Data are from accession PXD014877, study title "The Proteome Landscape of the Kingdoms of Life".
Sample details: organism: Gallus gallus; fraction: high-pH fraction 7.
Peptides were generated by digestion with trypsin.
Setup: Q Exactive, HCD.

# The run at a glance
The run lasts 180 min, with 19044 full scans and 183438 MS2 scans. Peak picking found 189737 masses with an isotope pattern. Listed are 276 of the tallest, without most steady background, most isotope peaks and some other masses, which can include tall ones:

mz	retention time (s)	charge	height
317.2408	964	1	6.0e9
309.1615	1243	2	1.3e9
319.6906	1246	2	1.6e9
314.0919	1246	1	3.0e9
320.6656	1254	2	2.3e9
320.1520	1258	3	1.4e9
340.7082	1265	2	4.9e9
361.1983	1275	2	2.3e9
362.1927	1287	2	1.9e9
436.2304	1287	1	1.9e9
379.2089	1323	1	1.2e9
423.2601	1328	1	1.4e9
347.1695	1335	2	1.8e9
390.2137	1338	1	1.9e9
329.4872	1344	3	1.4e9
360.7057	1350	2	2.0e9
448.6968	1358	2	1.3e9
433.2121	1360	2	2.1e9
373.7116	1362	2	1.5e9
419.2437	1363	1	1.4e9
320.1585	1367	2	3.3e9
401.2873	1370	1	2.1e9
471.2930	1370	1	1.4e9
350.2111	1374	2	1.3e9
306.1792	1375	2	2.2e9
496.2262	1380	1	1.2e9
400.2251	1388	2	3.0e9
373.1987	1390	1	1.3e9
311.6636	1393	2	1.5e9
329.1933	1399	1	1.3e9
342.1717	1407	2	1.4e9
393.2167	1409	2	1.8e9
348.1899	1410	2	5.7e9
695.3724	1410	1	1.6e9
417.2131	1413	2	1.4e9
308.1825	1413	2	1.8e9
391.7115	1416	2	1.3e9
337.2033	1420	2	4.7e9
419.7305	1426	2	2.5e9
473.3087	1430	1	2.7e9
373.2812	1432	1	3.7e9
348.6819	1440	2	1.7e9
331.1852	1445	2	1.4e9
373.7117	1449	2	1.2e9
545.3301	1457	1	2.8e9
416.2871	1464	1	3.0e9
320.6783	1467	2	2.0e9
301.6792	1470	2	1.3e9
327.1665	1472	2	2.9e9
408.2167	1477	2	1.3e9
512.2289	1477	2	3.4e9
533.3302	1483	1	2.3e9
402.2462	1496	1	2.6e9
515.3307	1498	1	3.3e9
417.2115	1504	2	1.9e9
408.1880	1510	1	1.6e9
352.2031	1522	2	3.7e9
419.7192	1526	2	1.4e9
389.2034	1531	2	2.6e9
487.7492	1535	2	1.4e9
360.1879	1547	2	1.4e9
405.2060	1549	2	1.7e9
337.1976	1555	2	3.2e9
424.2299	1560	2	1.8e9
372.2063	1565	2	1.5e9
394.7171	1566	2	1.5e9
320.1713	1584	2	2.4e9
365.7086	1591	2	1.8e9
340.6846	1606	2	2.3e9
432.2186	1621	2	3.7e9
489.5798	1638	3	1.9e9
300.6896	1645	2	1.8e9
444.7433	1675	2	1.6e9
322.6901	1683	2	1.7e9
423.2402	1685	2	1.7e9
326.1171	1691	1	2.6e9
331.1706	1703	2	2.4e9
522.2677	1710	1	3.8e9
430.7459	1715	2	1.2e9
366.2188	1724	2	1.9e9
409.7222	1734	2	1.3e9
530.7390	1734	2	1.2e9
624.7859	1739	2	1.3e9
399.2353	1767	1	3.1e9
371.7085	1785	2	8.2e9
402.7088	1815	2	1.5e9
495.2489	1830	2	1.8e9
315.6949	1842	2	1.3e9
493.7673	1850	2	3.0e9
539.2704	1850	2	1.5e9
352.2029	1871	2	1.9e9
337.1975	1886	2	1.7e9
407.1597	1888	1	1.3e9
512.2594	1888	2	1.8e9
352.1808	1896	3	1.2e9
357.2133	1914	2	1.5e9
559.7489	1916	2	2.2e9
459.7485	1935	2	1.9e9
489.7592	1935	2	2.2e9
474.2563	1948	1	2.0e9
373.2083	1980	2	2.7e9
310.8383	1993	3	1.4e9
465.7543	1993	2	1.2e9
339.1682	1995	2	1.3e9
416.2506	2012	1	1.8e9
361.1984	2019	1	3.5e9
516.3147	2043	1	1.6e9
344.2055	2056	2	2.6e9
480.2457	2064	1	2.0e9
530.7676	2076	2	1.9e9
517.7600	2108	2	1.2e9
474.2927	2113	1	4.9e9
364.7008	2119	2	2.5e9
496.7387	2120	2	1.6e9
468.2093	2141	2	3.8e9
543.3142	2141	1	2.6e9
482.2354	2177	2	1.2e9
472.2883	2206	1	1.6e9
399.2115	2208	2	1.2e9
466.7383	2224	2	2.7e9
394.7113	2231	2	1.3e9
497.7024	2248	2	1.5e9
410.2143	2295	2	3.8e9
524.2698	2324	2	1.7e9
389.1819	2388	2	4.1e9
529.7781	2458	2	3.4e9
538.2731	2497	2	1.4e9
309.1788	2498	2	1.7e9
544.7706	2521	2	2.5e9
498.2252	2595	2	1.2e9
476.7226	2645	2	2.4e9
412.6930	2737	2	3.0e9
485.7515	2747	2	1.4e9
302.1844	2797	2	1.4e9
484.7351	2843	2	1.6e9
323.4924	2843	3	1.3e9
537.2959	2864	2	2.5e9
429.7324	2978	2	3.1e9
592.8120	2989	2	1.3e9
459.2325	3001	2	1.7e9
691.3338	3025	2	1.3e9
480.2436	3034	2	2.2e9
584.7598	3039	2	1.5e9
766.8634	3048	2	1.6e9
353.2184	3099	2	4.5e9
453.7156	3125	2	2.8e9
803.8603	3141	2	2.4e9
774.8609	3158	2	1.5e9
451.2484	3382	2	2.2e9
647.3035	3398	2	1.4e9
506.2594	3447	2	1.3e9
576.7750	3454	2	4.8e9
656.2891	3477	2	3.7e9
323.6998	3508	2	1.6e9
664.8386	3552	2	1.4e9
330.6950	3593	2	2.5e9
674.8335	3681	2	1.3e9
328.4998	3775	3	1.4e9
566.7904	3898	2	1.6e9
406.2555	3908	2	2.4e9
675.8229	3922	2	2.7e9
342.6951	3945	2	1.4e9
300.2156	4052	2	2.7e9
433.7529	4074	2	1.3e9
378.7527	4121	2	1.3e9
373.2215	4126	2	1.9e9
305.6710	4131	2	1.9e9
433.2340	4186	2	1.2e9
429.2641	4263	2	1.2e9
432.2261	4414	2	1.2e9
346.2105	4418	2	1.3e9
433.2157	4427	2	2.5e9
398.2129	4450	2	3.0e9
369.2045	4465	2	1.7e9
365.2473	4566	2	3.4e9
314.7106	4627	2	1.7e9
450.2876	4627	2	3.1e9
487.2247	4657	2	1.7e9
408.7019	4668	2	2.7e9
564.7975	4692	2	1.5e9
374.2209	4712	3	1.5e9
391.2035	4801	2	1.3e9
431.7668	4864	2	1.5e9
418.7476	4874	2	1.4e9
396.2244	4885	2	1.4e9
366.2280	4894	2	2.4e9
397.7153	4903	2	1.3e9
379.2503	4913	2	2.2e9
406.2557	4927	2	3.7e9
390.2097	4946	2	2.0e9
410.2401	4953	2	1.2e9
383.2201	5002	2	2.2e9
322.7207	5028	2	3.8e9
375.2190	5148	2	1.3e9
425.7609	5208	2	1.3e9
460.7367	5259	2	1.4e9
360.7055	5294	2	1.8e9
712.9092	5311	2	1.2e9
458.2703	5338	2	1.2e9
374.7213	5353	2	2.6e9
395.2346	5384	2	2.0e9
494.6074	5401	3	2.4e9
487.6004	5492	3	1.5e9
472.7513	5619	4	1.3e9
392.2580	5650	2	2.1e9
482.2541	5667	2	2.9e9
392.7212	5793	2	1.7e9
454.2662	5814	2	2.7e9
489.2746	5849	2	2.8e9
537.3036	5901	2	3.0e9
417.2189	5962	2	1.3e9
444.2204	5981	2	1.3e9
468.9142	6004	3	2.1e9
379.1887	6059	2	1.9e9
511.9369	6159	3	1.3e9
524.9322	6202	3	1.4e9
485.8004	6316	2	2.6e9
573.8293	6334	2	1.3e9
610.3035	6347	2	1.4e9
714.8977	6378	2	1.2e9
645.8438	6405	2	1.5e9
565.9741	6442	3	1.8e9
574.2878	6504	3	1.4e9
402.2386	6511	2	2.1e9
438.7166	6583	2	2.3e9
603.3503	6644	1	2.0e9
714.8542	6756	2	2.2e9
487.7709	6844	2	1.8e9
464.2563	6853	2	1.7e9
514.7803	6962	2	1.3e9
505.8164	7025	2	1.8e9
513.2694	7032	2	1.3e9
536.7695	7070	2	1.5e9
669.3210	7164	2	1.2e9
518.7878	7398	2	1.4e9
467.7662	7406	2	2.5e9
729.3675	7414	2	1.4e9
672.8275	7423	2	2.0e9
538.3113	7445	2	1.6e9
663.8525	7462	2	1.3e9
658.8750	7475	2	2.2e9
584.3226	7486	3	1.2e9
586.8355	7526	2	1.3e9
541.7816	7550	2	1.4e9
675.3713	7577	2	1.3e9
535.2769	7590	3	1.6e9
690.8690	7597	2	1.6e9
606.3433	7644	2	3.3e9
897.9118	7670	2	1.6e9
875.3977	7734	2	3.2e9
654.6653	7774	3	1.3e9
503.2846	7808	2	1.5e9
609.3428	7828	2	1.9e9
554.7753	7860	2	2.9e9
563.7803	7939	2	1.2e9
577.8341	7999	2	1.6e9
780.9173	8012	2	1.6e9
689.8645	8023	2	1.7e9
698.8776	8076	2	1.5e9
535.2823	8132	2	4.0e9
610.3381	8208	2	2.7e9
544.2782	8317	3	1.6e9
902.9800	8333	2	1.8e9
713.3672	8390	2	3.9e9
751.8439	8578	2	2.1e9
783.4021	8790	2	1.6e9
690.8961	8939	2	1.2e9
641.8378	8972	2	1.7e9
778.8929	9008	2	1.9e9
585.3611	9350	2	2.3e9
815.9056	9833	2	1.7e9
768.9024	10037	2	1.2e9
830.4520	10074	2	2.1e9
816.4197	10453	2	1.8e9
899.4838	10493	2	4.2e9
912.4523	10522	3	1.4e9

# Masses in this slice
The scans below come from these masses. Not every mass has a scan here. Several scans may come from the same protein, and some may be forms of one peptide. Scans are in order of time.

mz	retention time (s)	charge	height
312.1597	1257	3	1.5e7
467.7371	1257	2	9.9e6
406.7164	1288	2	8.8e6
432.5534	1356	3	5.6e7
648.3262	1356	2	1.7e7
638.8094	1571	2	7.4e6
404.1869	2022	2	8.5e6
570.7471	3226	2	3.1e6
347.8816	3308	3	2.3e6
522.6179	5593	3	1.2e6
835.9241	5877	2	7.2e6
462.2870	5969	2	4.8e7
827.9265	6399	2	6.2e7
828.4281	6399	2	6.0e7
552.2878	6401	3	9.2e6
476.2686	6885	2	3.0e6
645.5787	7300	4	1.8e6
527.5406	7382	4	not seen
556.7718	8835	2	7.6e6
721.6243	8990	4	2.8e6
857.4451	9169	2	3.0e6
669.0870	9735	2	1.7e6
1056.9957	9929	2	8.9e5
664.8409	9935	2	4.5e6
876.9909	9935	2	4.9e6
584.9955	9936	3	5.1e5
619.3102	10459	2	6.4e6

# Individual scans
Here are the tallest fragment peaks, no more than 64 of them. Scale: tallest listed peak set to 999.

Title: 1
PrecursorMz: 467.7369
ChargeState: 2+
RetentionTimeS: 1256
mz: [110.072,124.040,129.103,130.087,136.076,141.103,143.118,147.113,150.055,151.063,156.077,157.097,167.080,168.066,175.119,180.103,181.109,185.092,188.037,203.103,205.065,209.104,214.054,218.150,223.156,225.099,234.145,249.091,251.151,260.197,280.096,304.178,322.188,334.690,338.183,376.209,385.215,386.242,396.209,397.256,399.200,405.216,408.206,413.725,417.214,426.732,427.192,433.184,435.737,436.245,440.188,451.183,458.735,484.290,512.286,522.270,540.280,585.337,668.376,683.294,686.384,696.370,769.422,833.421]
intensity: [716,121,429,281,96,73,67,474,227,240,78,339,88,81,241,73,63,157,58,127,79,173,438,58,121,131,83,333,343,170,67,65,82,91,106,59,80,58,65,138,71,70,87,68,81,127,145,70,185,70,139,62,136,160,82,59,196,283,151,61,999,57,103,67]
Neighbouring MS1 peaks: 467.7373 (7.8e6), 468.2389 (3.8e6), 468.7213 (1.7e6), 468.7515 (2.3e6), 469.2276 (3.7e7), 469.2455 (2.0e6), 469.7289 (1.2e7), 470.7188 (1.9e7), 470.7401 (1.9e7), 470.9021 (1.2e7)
Assignment: TM(ox)TTSHLK
Match probability: 99%
Peak annotations: 110.072 (Imm-H); 129.103 (y1-H2O); 130.087 (y1-NH3); 147.113 (y1); 185.092 (b2-CH4SO); 203.103 (internal TT); 223.156 (internal HL-CO); 225.099 (internal SH); 249.091 (b2); 251.151 (internal HL); 260.197 (y2); 334.690 (y6-H2O²⁺); 338.183 (internal SHL); 385.215 (y7-CH4SO²⁺); 397.256 (y3); 408.206 (y7-H2O²⁺); 417.214 (y7²⁺); 427.192 (internal TTSH); 435.737 (p-CH4SO²⁺); 451.183 (b4); 458.735 (p-H2O²⁺); 484.290 (y4); 585.337 (y5); 668.376 (y6-H2O); 686.384 (y6); 769.422 (y7-CH4SO); 833.421 (y7)

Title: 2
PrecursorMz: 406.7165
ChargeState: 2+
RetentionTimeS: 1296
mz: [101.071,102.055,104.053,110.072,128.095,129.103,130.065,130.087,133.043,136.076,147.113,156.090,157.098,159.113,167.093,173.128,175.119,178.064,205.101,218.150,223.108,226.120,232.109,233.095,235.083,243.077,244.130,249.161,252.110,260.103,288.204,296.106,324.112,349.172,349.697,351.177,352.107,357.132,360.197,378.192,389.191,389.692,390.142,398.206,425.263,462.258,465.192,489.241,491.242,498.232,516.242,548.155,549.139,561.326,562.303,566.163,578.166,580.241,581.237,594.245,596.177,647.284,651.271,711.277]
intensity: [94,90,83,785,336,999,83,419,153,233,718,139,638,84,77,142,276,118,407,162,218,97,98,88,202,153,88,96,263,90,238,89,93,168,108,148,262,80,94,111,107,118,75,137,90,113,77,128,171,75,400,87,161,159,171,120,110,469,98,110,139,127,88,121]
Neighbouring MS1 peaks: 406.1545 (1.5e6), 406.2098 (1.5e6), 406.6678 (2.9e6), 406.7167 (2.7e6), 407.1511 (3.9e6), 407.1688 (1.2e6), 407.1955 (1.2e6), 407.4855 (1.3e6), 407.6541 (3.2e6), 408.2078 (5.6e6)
Assignment: NHVISDK
Match probability: 98%
Peak annotations: 110.072 (Imm-H); 129.103 (y1-H2O); 130.087 (y1-NH3); 147.113 (y1); 235.083 (b2-NH3); 244.130 (y2-H2O); 252.110 (b2); 349.172 (y3); 349.697 (y6²⁺); 351.177 (b3); 398.206 (p-NH3²⁺); 462.258 (y4); 561.326 (y5)

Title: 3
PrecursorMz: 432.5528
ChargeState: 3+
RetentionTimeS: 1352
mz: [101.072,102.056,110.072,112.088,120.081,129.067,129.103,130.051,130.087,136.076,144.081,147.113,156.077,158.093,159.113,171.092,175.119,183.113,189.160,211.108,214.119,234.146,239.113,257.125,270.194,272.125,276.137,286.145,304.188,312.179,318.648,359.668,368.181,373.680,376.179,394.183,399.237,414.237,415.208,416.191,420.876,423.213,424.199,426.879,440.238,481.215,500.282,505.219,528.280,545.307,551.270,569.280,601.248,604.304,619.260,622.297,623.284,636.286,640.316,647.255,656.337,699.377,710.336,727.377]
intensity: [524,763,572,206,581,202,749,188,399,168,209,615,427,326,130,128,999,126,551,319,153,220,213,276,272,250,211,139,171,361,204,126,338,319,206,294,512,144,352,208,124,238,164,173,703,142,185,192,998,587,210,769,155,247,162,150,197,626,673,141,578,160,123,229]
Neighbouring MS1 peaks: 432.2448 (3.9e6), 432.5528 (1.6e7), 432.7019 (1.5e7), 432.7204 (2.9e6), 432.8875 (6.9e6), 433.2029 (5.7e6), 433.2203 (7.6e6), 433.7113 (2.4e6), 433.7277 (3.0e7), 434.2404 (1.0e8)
Assignment: QELDVAAEQHR
Match probability: 90%
Peak annotations: 101.072 (a1); 102.056 (Imm-E); 110.072 (Imm-H); 112.088 (Imm-R-NH3); 158.093 (y1-NH3); 175.119 (y1); 272.125 (internal AAE); 276.137 (y4-H2O²⁺); 312.179 (y2); 423.213 (y3-NH3); 426.879 (p-NH3³⁺); 440.238 (y3); 551.270 (y4-H2O); 569.280 (y4); 640.316 (y5); 710.336 (b7-NH3)

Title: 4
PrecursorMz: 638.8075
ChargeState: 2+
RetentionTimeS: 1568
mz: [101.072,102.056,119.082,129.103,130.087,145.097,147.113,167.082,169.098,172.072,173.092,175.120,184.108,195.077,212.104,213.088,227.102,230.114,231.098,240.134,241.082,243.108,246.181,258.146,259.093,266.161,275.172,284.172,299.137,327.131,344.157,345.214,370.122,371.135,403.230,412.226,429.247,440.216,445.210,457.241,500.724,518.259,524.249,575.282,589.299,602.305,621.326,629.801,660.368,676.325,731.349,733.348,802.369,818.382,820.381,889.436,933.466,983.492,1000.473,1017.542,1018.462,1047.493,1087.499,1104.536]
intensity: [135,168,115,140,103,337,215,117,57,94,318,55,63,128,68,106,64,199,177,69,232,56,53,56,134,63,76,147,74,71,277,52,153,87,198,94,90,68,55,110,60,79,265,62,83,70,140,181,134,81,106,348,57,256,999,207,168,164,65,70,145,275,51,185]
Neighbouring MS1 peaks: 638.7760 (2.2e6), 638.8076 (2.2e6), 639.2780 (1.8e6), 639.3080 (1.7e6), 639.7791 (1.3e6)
Assignment: TAGNISGSADGAQK
Match probability: 99%
Peak annotations: 101.072 (Imm-Q); 129.103 (y1-H2O); 130.087 (y1-NH3); 145.097 (a2); 147.113 (y1); 172.072 (internal GN); 173.092 (b2); 212.104 (b3-H2O); 230.114 (b3); 243.108 (internal AGN); 258.146 (y2-NH3); 275.172 (y2); 327.131 (b4-NH3); 344.157 (b4); 403.230 (y4); 429.247 (a5); 440.216 (b5-NH3); 457.241 (b5); 518.259 (y5); 589.299 (y6); 629.801 (p-H2O²⁺); 676.325 (y7); 733.348 (y8); 802.369 (y9-H2O); 820.381 (y9); 933.466 (y10); 1087.499 (y12-NH3); 1104.536 (y12)

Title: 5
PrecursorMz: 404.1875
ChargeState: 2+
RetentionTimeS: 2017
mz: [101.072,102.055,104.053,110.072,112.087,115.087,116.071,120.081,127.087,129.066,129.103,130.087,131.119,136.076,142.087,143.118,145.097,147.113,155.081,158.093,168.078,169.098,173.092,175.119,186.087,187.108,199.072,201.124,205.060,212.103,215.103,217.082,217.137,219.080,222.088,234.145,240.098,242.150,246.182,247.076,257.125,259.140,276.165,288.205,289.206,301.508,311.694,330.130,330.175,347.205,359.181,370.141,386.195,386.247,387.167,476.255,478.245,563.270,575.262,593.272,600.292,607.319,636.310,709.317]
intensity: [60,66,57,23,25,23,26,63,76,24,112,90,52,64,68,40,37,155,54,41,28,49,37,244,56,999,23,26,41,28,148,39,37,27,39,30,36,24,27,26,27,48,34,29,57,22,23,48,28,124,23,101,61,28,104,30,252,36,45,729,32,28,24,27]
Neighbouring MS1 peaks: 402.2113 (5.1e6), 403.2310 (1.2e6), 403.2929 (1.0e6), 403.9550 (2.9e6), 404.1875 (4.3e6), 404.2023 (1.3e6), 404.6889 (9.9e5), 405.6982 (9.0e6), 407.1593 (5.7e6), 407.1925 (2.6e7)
Assignment: DVDMATR
Match probability: 95%
Peak annotations: 104.053 (Imm-M); 112.087 (Imm-R-NH3); 145.097 (internal AT-CO); 155.081 (internal AT-H2O); 158.093 (y1-NH3); 173.092 (internal AT); 175.119 (y1); 187.108 (a2); 215.103 (b2); 219.080 (internal DM-CO); 247.076 (internal DM); 259.140 (y2-NH3); 276.165 (y2); 330.130 (b3); 330.175 (y3-NH3); 347.205 (y3); 478.245 (y4); 575.262 (y5-H2O); 593.272 (y5)

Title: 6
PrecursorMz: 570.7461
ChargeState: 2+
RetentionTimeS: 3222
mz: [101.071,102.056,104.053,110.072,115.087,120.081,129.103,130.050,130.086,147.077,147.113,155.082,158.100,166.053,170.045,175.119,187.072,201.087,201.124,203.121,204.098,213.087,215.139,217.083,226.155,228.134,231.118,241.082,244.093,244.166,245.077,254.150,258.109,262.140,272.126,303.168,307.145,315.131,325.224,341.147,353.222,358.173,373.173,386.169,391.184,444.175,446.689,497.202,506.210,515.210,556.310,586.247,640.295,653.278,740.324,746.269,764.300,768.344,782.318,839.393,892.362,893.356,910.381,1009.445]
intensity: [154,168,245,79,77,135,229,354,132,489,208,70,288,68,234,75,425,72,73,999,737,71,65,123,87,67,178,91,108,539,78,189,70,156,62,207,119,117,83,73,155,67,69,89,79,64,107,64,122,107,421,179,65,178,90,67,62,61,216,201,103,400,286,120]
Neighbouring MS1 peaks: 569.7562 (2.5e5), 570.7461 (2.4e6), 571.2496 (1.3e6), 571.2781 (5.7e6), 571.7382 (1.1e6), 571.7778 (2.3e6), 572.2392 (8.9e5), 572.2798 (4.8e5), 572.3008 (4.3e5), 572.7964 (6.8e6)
Assignment: MVQEFDEDK
Match probability: 99%
Peak annotations: 101.071 (Imm-Q); 102.056 (Imm-E); 104.053 (Imm-M); 120.081 (Imm-F); 129.103 (y1-H2O); 130.086 (y1-NH3); 147.113 (y1); 203.121 (a2); 231.118 (b2); 262.140 (y2); 373.173 (y3-H2O); 391.184 (y3); 446.689 (y7-H2O²⁺); 506.210 (y4); 653.278 (y5); 764.300 (y6-H2O); 782.318 (y6); 892.362 (y7-H2O); 893.356 (y7-NH3); 910.381 (y7); 1009.445 (y8)

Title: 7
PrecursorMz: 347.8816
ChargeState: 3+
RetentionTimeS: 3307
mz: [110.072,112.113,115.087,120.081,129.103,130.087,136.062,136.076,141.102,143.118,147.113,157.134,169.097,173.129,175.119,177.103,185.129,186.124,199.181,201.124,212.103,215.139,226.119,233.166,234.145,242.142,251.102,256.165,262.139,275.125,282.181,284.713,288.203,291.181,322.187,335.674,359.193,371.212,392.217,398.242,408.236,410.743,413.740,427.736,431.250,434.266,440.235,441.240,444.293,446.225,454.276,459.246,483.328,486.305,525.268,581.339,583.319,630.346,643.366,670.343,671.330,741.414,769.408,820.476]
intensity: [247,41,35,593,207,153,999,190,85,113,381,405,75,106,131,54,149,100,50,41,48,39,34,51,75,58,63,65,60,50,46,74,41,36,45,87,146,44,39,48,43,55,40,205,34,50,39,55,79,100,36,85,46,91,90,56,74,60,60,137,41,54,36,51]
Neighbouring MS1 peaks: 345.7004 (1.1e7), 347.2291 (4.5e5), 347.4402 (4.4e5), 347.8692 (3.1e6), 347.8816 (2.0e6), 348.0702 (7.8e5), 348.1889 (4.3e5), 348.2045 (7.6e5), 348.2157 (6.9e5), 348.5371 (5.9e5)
Assignment: LLK(cam)AISPDK
Match probability: 85%
Lower-ranked matches: (cam)-LLKAISPDK (5%)
Peak annotations (best match): 129.103 (y1-H2O); 130.087 (y1-NH3); 147.113 (y1); 199.181 (a2); 233.166 (b4-H2O²⁺); 262.139 (y2); 359.193 (y3); 408.236 (y7²⁺); 446.225 (y4); 483.328 (b4); 630.346 (y6)

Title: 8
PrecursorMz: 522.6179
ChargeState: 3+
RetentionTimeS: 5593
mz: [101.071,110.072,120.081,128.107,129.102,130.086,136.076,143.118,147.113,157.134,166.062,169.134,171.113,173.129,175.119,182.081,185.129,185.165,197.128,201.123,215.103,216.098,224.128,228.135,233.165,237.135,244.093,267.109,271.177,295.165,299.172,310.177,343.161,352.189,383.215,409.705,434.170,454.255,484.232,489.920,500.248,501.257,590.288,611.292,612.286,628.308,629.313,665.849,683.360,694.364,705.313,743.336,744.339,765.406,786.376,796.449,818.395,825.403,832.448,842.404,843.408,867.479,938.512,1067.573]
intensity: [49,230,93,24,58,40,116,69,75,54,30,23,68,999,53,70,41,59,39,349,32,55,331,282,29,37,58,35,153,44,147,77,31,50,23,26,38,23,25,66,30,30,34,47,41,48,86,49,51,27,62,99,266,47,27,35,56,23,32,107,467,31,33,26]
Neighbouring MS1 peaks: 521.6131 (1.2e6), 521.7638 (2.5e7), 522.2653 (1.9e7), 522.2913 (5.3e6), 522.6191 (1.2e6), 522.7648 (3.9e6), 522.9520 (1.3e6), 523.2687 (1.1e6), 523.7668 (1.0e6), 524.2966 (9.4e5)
Assignment: LASQVEAALTQAHAR
Match probability: 90%
Peak annotations: 101.071 (Imm-Q); 110.072 (Imm-H); 157.134 (a2); 175.119 (y1); 185.129 (b2); 383.215 (y3); 454.255 (y4); 683.360 (y6); 796.449 (y7); 867.479 (y8); 938.512 (y9); 1067.573 (y10)

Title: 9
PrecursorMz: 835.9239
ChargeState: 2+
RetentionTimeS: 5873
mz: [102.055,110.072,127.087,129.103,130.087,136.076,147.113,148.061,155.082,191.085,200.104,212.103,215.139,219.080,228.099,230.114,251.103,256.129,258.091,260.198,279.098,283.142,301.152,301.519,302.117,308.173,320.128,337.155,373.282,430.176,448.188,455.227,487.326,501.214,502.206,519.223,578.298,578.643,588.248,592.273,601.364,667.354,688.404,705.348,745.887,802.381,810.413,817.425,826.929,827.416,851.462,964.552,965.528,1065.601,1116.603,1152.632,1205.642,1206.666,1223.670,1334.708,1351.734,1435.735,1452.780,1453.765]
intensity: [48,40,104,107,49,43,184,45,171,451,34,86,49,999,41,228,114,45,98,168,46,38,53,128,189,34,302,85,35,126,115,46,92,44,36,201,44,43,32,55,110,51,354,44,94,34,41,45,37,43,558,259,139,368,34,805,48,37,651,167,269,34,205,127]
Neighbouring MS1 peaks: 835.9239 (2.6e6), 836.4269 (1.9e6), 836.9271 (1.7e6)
Assignment: M(ox)ATQASTLYSNNIIK
Match probability: 99%
Peak annotations: 129.103 (y1-H2O); 130.087 (y1-NH3); 136.076 (Imm-Y); 147.113 (y1); 155.082 (b2-CH4SO); 191.085 (a2); 200.104 (internal QA); 212.103 (internal TQ-H2O); 215.139 (internal TL); 219.080 (b2); 230.114 (internal TQ); 251.103 (internal YS); 256.129 (b3-CH4SO); 260.198 (y2); 283.142 (internal ATQ-H2O); 301.152 (internal ATQ); 302.117 (b3-H2O); 320.128 (b3); 373.282 (y3); 430.176 (b4-H2O); 448.188 (b4); 455.227 (b5-CH4SO); 487.326 (y4); 501.214 (b5-H2O); 502.206 (b5-NH3); 519.223 (b5); 588.248 (b6-H2O); 601.364 (y5); 667.354 (y12-H2O²⁺); 688.404 (y6); 802.381 (b8-H2O); 826.929 (p-H2O²⁺); 827.416 (p-NH3²⁺); 851.462 (y7); 964.552 (y8); 1065.601 (y9); 1152.632 (y10); 1205.642 (y11-H2O); 1223.670 (y11); 1334.708 (y12-NH3); 1351.734 (y12); 1435.735 (y13-NH3); 1452.780 (y13)

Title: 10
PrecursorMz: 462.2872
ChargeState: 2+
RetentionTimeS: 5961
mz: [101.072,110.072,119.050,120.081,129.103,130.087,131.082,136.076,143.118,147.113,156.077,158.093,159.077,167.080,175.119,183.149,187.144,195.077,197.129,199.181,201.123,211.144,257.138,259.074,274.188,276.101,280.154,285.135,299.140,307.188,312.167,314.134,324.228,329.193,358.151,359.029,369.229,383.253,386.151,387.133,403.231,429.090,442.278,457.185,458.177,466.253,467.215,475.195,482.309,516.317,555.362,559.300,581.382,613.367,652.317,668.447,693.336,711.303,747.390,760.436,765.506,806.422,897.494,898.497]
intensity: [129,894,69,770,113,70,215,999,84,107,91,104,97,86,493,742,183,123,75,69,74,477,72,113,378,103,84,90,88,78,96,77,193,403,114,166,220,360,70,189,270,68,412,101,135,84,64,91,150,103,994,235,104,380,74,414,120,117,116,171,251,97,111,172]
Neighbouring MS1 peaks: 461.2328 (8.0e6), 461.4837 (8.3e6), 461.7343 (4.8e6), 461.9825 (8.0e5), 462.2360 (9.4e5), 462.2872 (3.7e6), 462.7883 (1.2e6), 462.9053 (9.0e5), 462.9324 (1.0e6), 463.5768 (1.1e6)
Assignment: SAPLLLPGR
Match probability: 95%
Peak annotations: 131.082 (a2); 158.093 (y1-NH3); 159.077 (b2); 175.119 (y1); 312.167 (y3-NH3); 324.228 (internal PLL); 329.193 (y3); 383.253 (y7²⁺); 442.278 (y4); 555.362 (y5); 668.447 (y6); 765.506 (y7)
Likely co-fragmented peptide: QM(ox)QALYGHHFPIEVR (4+), giving 274.188 (y2); 276.101 (b2); 403.231 (y3); 475.195 (b4); 516.317 (y4); 613.367 (y5); 760.436 (y6); 897.494 (y7)

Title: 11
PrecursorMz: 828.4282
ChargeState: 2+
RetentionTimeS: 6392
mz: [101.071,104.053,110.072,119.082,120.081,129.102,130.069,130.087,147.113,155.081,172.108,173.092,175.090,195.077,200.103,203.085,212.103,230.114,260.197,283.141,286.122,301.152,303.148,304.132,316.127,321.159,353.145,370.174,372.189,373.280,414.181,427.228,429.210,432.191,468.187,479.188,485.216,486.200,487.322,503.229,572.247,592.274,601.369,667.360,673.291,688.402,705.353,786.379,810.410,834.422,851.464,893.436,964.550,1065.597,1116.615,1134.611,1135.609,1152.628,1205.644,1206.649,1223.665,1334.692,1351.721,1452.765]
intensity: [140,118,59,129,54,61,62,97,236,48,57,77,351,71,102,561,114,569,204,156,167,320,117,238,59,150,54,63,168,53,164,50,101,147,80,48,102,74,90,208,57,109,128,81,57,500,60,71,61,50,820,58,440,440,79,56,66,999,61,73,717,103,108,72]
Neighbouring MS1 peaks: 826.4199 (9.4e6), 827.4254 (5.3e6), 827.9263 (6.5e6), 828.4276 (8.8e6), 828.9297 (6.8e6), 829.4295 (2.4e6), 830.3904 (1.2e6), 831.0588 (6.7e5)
Assignment: MATQASTLYSNNIIK via the M+1 peak
Match probability: 99%
Peak annotations: 101.071 (Imm-Q); 104.053 (Imm-M); 129.102 (y1-H2O); 130.087 (y1-NH3); 147.113 (y1); 155.081 (internal AT-H2O); 172.108 (internal QA-CO); 173.092 (internal AT); 175.090 (a2); 200.103 (internal QA); 203.085 (b2); 212.103 (internal TQ-H2O); 230.114 (internal TQ); 260.197 (y2); 283.141 (internal ATQ-H2O); 286.122 (b3-H2O); 301.152 (internal ATQ); 304.132 (b3); 316.127 (internal SNN); 372.189 (internal ATQA); 373.280 (y3); 414.181 (b4-H2O); 429.210 (internal SNNI); 432.191 (b4); 479.188 (internal YSNN); 485.216 (b5-H2O); 486.200 (b5-NH3); 487.322 (y4); 503.229 (b5); 572.247 (b6-H2O); 601.369 (y5); 667.360 (y12-H2O²⁺); 673.291 (b7-H2O); 688.402 (y6); 786.379 (b8-H2O); 851.464 (y7); 964.550 (y8); 1065.597 (y9); 1134.611 (y10-H2O); 1135.609 (y10-NH3); 1152.628 (y10); 1205.644 (y11-H2O); 1206.649 (y11-NH3); 1223.665 (y11); 1334.692 (y12-NH3); 1351.721 (y12); 1452.765 (y13)

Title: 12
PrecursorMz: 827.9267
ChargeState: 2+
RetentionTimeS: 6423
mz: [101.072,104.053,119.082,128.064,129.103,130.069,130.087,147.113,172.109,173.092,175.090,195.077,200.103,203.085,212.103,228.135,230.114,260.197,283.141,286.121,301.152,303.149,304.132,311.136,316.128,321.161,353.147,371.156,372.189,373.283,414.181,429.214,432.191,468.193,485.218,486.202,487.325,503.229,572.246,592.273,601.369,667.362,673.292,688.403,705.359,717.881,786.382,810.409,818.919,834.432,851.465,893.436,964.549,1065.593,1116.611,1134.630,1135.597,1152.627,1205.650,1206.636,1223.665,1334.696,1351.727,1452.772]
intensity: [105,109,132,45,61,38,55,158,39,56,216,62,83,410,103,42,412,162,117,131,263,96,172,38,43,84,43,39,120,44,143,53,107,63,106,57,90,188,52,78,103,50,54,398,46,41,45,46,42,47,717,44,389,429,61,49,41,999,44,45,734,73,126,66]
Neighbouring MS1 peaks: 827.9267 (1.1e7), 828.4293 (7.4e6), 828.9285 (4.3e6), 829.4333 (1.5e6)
Against scan 9, the neutral mass is about 15.99 Da lighter. Recurring here: that scan's y6, y7, y8, y9, y10, y11, y12 and y13. Moved by the same mass: that scan's b2 to 203.085, b3 to 304.132, b4 to 432.191, b5 to 503.229.
Assignment: MATQASTLYSNNIIK
Match probability: 99%
Peak annotations: 101.072 (Imm-Q); 104.053 (Imm-M); 129.103 (y1-H2O); 130.087 (y1-NH3); 147.113 (y1); 172.109 (internal QA-CO); 173.092 (internal AT); 175.090 (a2); 200.103 (internal QA); 203.085 (b2); 212.103 (internal TQ-H2O); 228.135 (internal NI); 230.114 (internal TQ); 260.197 (y2); 283.141 (internal ATQ-H2O); 286.121 (b3-H2O); 301.152 (internal ATQ); 304.132 (b3); 316.128 (internal SNN); 372.189 (internal ATQA); 373.283 (y3); 414.181 (b4-H2O); 432.191 (b4); 485.218 (b5-H2O); 486.202 (b5-NH3); 487.325 (y4); 503.229 (b5); 572.246 (b6-H2O); 601.369 (y5); 667.362 (y12-H2O²⁺); 673.292 (b7-H2O); 688.403 (y6); 717.881 (y13-H2O²⁺); 786.382 (b8-H2O); 818.919 (p-H2O²⁺); 834.432 (y7-NH3); 851.465 (y7); 964.549 (y8); 1065.593 (y9); 1135.597 (y10-NH3); 1152.627 (y10); 1205.650 (y11-H2O); 1206.636 (y11-NH3); 1223.665 (y11); 1334.696 (y12-NH3); 1351.727 (y12); 1452.772 (y13)

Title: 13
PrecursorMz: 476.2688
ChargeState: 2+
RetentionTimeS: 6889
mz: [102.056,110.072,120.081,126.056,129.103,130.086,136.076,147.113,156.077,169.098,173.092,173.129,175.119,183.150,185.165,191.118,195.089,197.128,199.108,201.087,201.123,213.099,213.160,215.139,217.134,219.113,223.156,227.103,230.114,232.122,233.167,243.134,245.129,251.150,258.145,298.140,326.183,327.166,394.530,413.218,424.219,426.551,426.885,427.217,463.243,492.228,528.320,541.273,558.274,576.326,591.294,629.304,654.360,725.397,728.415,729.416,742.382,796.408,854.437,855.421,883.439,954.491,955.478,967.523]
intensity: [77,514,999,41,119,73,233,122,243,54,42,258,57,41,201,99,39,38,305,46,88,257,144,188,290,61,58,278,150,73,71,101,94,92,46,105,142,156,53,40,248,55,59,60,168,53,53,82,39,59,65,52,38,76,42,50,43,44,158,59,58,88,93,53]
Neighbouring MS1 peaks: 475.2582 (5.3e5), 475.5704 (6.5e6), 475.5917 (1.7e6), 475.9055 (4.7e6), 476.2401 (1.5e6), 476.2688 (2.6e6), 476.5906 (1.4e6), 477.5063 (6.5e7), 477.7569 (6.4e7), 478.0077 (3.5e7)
Assignment: VIFPAPPPN
Match probability: 60%
Lower-ranked matches: other (40%)
Peak annotations: 120.081 (Imm-F); 185.165 (a2); 213.160 (b2); 230.114 (y2); 327.166 (y3); 413.218 (internal FPAP); 424.219 (y4); 528.320 (b5)

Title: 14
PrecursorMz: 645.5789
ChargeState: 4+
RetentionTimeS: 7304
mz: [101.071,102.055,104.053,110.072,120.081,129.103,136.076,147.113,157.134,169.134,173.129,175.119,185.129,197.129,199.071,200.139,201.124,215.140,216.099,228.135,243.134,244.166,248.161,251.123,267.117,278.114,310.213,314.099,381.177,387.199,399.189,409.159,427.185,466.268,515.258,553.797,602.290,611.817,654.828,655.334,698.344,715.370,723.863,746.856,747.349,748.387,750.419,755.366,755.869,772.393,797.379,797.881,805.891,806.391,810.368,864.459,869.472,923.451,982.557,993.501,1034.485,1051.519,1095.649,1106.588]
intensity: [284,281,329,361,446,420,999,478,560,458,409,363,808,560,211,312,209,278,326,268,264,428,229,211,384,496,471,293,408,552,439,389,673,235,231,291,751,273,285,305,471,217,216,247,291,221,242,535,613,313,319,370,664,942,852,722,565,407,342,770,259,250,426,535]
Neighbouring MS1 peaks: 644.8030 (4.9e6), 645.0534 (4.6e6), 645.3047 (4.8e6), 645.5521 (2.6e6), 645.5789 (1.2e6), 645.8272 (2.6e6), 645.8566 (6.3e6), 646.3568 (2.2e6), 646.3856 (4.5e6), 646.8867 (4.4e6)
Assignment: SIHNLSLPHYNTSLETGLSQPDR
Match probability: 90%
Peak annotations: 101.071 (Imm-Q); 102.055 (Imm-E); 110.072 (Imm-H); 136.076 (Imm-Y); 173.129 (a2); 175.119 (y1); 201.124 (b2); 387.199 (y3); 515.258 (y4); 602.290 (y5); 698.344 (y6-NH3); 715.370 (y6); 723.863 (b13-H2O²⁺); 755.366 (y7-NH3); 772.393 (y7)

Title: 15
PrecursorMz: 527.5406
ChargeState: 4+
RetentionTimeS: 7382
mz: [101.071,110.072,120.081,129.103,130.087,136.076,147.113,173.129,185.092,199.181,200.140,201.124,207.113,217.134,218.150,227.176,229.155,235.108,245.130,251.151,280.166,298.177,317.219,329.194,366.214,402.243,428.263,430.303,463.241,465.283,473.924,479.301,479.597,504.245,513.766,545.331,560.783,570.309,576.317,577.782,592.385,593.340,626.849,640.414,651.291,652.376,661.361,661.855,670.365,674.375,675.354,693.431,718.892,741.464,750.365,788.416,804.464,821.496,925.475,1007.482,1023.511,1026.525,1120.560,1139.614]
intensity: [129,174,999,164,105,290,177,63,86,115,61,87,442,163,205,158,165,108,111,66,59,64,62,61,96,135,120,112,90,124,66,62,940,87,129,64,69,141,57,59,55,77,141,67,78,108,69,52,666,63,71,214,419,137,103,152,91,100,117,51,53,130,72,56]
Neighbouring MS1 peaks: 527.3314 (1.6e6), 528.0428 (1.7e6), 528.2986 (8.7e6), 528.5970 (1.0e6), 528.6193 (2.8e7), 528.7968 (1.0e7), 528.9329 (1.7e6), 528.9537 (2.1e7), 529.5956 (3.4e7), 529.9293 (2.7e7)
Assignment: IAHLDLKPENILVDQSSSK
Match probability: 60%
Lower-ranked matches: other (40%)
Peak annotations: 101.071 (Imm-Q); 110.072 (Imm-H); 129.103 (y1-H2O); 130.087 (y1-NH3); 147.113 (y1); 651.291 (y6); 750.365 (y7)

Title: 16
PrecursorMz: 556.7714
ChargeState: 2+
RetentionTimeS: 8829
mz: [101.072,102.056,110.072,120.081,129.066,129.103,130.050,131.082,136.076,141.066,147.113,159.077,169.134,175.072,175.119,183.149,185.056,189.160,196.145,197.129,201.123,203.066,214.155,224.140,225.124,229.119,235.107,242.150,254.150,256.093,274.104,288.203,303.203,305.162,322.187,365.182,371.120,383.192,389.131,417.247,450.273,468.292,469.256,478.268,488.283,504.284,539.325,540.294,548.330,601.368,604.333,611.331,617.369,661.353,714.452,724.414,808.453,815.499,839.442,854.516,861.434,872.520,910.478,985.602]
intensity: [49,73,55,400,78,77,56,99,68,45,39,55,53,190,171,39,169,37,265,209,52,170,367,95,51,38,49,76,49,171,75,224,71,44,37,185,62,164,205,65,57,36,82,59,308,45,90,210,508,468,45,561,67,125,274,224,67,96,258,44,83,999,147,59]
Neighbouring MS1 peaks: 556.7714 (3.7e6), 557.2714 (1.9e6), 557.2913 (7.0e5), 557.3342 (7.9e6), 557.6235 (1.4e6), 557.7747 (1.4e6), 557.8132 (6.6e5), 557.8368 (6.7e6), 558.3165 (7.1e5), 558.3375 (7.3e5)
Assignment: DSADIAAFFR
Match probability: 99%
Peak annotations: 120.081 (Imm-F); 175.072 (a2); 175.119 (y1); 185.056 (b2-H2O); 203.066 (b2); 256.093 (b3-H2O); 274.104 (b3); 305.162 (y2-NH3); 322.187 (y2); 371.120 (b4-H2O); 389.131 (b4); 469.256 (y3); 540.294 (y4); 611.331 (y5); 724.414 (y6); 839.442 (y7); 910.478 (y8)
Likely co-fragmented peptide: QIGTLLAELR (2+), giving 242.150 (b2); 288.203 (y2); 417.247 (y3); 488.283 (y4); 601.368 (y5); 714.452 (y6); 815.499 (y7); 872.520 (y8); 985.602 (y9)

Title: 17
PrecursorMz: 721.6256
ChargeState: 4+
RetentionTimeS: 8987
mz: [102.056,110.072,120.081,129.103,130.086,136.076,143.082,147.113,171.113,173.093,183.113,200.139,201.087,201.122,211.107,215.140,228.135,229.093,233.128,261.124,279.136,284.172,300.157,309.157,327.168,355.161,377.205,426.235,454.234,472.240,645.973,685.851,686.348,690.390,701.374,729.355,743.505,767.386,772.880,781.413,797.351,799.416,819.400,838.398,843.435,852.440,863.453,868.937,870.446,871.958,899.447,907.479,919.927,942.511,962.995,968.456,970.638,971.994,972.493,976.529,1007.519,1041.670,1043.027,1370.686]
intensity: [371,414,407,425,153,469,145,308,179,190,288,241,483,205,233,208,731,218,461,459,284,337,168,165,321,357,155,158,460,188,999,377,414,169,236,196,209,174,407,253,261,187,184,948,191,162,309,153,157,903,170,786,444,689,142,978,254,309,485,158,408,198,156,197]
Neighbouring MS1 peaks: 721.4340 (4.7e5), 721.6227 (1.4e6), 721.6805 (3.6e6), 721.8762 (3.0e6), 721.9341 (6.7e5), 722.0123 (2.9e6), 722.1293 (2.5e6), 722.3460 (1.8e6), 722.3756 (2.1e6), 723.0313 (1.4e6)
Assignment: EGSVVVDLAAEAGGNIETTKPGELYVHK
Match probability: 90%
Peak annotations: 102.056 (a1); 110.072 (Imm-H); 129.103 (y1-H2O); 130.086 (y1-NH3); 136.076 (Imm-Y); 147.113 (y1); 229.093 (internal GGN); 284.172 (y2); 300.157 (internal DLA); 355.161 (b4-H2O); 454.234 (b5-H2O); 472.240 (b5); 686.348 (b7); 701.374 (y12²⁺); 781.413 (b8-H2O); 799.416 (b8); 843.435 (y15²⁺); 852.440 (b9-H2O); 863.453 (y16-NH3²⁺); 870.446 (b9); 871.958 (y16²⁺); 907.479 (y17²⁺); 942.511 (y8); 962.995 (b20-NH3²⁺); 971.994 (y18²⁺); 972.493 (y18²⁺ M+1); 1007.519 (y19²⁺); 1043.027 (y20²⁺)

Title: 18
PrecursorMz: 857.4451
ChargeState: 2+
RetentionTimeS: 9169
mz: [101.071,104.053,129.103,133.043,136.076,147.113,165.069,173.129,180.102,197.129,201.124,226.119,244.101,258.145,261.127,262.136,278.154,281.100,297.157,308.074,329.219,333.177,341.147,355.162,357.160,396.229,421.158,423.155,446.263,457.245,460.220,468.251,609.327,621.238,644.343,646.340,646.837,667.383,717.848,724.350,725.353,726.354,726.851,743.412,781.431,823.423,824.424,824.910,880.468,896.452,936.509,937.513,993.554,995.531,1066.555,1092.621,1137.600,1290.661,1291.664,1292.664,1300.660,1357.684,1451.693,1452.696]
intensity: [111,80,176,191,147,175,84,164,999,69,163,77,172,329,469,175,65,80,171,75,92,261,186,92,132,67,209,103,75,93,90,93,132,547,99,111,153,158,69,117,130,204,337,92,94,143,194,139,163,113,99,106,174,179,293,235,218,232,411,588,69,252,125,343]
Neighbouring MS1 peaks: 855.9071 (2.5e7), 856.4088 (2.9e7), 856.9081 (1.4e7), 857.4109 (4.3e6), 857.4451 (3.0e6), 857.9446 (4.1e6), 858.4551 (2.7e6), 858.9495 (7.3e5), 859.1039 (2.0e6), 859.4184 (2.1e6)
Assignment: SLGVGYAAVDNPIFYK
Match probability: 99%
Peak annotations: 129.103 (y1-H2O); 136.076 (Imm-Y); 147.113 (y1); 173.129 (a2); 201.124 (b2); 258.145 (b3); 396.229 (b5-H2O); 457.245 (y3); 667.383 (y5); 781.431 (y6); 896.452 (y7); 995.531 (y8); 1066.555 (y9); 1137.600 (y10); 1300.660 (y11); 1357.684 (y12)

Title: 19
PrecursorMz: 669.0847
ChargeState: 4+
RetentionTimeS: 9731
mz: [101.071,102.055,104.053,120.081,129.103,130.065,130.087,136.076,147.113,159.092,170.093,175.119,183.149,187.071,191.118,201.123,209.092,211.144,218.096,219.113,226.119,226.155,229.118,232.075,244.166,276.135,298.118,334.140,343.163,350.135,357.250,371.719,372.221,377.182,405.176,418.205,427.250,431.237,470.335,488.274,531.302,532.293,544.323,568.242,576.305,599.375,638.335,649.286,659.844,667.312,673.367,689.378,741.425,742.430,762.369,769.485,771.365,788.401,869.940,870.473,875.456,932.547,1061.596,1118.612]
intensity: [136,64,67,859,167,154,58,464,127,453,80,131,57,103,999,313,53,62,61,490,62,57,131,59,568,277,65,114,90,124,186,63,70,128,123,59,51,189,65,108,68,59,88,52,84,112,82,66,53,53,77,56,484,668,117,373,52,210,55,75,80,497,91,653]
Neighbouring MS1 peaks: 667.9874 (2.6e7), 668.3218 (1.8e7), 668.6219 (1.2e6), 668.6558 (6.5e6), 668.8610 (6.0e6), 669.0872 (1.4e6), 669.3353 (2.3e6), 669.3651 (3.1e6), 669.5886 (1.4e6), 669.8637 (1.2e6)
Assignment: NKPDSTQLILEHAGAYFDEIQQR
Match probability: 75%
Lower-ranked matches: NKPDSSQLILEHAGTFFDEIQQR (15%)
Peak annotations (best match): 101.071 (Imm-Q); 102.055 (Imm-E); 120.081 (Imm-F); 136.076 (Imm-Y); 175.119 (y1); 219.113 (b4-H2O²⁺); 226.119 (b2-NH3); 377.182 (b7-H2O²⁺); 431.237 (y3); 544.323 (y4); 673.367 (y5); 771.365 (b7); 788.401 (y6); 869.940 (b16²⁺)

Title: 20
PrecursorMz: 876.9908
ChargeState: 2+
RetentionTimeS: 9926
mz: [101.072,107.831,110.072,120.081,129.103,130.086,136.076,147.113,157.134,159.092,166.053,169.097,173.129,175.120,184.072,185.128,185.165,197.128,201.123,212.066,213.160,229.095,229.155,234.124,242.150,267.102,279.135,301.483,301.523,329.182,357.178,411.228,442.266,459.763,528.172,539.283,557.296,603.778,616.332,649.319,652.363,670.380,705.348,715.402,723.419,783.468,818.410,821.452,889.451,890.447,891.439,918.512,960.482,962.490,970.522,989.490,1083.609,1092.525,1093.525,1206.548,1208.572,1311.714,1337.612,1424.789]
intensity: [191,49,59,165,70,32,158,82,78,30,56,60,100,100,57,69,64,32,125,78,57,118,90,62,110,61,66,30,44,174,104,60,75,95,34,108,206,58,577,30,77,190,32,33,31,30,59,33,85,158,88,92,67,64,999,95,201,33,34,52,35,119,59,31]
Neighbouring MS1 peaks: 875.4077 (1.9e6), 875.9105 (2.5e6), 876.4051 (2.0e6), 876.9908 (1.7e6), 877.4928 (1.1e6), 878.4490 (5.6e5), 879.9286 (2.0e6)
Assignment: SLQLDIIPASVPGSEVK
Match probability: 99%
Peak annotations: 101.072 (Imm-Q); 129.103 (y1-H2O); 130.086 (y1-NH3); 147.113 (y1); 169.097 (internal PA); 173.129 (a2); 197.128 (internal VP); 201.123 (b2); 229.155 (y2-NH3); 242.150 (internal LQ); 329.182 (b3); 357.178 (internal QLD); 442.266 (b4); 539.283 (b5-H2O); 557.296 (b5); 616.332 (y6); 652.363 (b6-H2O); 670.380 (b6); 715.402 (y7); 783.468 (b7); 970.522 (y10); 1083.609 (y11); 1311.714 (y13); 1424.789 (y14)

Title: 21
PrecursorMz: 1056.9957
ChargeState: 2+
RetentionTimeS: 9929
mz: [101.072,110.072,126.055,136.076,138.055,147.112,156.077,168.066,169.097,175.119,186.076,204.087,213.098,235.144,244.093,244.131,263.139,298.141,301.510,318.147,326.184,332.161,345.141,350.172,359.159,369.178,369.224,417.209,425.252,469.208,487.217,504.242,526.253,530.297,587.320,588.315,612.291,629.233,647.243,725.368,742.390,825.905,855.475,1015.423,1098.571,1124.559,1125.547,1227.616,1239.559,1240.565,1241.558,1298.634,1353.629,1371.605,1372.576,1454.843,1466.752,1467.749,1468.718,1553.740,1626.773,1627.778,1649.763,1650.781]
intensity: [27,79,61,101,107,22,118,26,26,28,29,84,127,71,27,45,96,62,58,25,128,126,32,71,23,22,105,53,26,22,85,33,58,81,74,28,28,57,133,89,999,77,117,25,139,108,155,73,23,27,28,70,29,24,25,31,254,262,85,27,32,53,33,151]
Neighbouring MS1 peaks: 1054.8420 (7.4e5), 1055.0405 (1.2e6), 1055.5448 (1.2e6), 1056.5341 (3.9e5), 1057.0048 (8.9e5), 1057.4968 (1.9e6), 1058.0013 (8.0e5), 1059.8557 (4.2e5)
Assignment: AATDQC(cam)PAAEGWIPGYVLGH
Match probability: 99%
Peak annotations: 101.072 (Imm-Q); 110.072 (Imm-H); 136.076 (Imm-Y); 156.077 (y1); 169.097 (internal PA); 213.098 (y2); 235.144 (internal YV-CO); 244.093 (internal DQ); 244.131 (b3); 263.139 (internal YV); 318.147 (internal PGY); 326.184 (y3); 345.141 (internal TDQ); 359.159 (b4); 369.178 (internal PAAE); 425.252 (y4); 469.208 (b5-H2O); 487.217 (b5); 530.297 (internal PGYVL); 587.320 (internal PGYVLG); 588.315 (y5); 629.233 (b6-H2O); 647.243 (b6); 742.390 (y7); 855.475 (y8); 1015.423 (b10); 1098.571 (y10); 1227.616 (y11); 1298.634 (y12); 1371.605 (b13); 1466.752 (y14); 1467.749 (y14 M+1); 1626.773 (y15); 1627.778 (y15 M+1)

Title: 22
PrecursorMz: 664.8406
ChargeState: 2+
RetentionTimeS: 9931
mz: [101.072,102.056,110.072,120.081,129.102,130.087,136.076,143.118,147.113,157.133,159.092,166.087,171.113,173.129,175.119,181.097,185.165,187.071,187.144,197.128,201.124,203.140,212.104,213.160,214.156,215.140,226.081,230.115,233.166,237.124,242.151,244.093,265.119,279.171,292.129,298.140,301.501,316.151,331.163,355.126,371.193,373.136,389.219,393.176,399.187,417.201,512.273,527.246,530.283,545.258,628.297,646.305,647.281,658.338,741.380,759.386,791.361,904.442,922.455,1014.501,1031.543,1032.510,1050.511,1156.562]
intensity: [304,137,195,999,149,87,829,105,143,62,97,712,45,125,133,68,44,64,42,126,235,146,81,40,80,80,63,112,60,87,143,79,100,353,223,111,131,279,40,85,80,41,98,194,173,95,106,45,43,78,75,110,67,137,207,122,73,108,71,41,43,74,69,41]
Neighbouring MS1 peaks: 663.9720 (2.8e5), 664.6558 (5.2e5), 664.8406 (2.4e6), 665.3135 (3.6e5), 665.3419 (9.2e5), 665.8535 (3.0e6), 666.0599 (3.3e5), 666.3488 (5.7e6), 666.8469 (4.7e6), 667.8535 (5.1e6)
Assignment: ISDLTQTYQLF
Match probability: 98%
Peak annotations: 101.072 (Imm-Q); 120.081 (Imm-F); 136.076 (Imm-Y); 166.087 (y1); 173.129 (a2); 187.144 (internal LT-CO); 197.128 (internal LT-H2O); 201.124 (b2); 212.104 (internal TQ-H2O); 214.156 (internal QL-CO); 215.140 (internal LT); 230.115 (internal TQ); 237.124 (internal TY-CO); 242.151 (internal QL); 265.119 (internal TY); 279.171 (y2); 292.129 (internal YQ); 298.140 (b3-H2O); 316.151 (b3); 331.163 (internal TQT); 389.219 (y3-H2O); 393.176 (internal QTY); 417.201 (internal SDLT); 512.273 (b5-H2O); 530.283 (b5); 658.338 (b6); 741.380 (b7-H2O); 759.386 (b7); 904.442 (b8-H2O); 922.455 (b8); 1032.510 (b9-H2O); 1050.511 (b9)

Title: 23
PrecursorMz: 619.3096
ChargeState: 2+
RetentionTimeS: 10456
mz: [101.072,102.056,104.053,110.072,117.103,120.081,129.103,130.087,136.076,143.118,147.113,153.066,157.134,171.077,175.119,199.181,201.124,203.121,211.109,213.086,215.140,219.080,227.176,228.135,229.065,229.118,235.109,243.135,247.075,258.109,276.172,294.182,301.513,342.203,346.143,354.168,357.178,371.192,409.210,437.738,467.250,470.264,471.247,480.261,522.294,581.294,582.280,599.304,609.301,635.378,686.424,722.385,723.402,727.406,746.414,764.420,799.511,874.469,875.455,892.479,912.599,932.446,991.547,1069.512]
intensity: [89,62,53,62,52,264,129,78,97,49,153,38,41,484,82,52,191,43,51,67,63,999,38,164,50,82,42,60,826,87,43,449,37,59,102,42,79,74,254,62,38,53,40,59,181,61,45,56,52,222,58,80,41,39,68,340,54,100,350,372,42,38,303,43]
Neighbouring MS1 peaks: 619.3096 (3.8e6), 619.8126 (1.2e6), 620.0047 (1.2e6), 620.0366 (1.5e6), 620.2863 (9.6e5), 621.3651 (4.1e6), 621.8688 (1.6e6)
Assignment: DMVQELLDFK
Match probability: 99%
Peak annotations: 101.072 (Imm-Q); 102.056 (Imm-E); 104.053 (Imm-M); 120.081 (Imm-F); 129.103 (y1-H2O); 130.087 (y1-NH3); 147.113 (y1); 199.181 (internal LL-CO); 201.124 (internal LD-CO); 215.140 (internal EL-CO); 219.080 (a2); 227.176 (internal LL); 228.135 (internal VQ); 229.065 (b2-H2O); 229.118 (internal LD); 243.135 (internal EL); 247.075 (b2); 258.109 (internal QE); 276.172 (y2-H2O); 294.182 (y2); 342.203 (internal LLD); 346.143 (b3); 357.178 (internal VQE); 371.192 (internal QEL); 409.210 (y3); 437.738 (y7-H2O²⁺); 470.264 (internal VQEL); 471.247 (internal ELLD); 522.294 (y4); 635.378 (y5); 746.414 (y6-H2O); 764.420 (y6); 874.469 (y7-H2O); 875.455 (y7-NH3); 892.479 (y7); 991.547 (y8)

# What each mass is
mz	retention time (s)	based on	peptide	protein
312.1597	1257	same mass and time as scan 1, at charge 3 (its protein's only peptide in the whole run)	TM(ox)TTSHLK	DRAP1 (rests on one peptide)
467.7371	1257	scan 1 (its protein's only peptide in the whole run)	TM(ox)TTSHLK	DRAP1 (rests on one peptide)
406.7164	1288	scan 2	NHVISDK	CUL4A
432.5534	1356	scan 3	QELDVAAEQHR	TRIO
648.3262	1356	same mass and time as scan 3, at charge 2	QELDVAAEQHR	TRIO
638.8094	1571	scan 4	TAGNISGSADGAQK	TRIO
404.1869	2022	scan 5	DVDMATR	TRIO
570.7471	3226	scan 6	MVQEFDEDK	CEP152
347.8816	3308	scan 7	LLK(cam)AISPDK (site uncertain)	NNT
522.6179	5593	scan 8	LASQVEAALTQAHAR	CEP152
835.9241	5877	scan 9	M(ox)ATQASTLYSNNIIK	NNT
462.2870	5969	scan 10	SAPLLLPGR	NNT
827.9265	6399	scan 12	MATQASTLYSNNIIK	NNT
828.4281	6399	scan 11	MATQASTLYSNNIIK via the M+1 peak	NNT
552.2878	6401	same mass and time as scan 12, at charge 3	MATQASTLYSNNIIK	NNT
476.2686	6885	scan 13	VIFPAPPPN (uncertain)	NNT, if the peptide is right
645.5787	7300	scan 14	SIHNLSLPHYNTSLETGLSQPDR	TRIO
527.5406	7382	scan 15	IAHLDLKPENILVDQSSSK (uncertain)	TRIO, if the peptide is right
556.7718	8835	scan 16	DSADIAAFFR	TRIO
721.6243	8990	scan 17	EGSVVVDLAAEAGGNIETTKPGELYVHK	NNT
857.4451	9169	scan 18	SLGVGYAAVDNPIFYK	NNT
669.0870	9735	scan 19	NKPDSTQLILEHAGAYFDEIQQR (uncertain)	TRIO, if the peptide is right
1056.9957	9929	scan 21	AATDQC(cam)PAAEGWIPGYVLGH	TRIO
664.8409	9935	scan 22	ISDLTQTYQLF	CUL4A
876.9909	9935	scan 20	SLQLDIIPASVPGSEVK	TRIO
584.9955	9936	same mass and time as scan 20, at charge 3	SLQLDIIPASVPGSEVK	TRIO
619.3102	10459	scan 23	DMVQELLDFK	CUL4A

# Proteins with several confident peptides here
- Scans 2, 22 and 23: 3 peptides of Cullin-4A (CUL4A, A0A8V0YR74). These scans cover residues 184-190, 320-330 and 364-373 of its 763 residues.
- Scans 3, 4, 5, 14, 16, 20 and 21: 7 peptides of non-specific serine/threonine protein kinase (TRIO, A0A1D5NZW8). These scans cover residues 30-39, 859-865, 878-888, 1246-1262, 2341-2363, 2392-2405 and 2573-2592 of its 3076 residues. Scans 15 and 19 may belong here too.
- Scans 6 and 8: 2 peptides of Centrosomal protein 152 (CEP152, A0A8V0ZMG6). These scans cover residues 690-698 and 940-954 of its 1760 residues.
- Scans 7, 9, 10, 11, 12, 17 and 18: 5 peptides of NAD(P) transhydrogenase, mitochondrial (NNT, A0A8V0YP51). These scans cover residues 358-385, 399-422, 788-796 and 1063-1078 of its 1105 residues. Scan 13 may belong here too.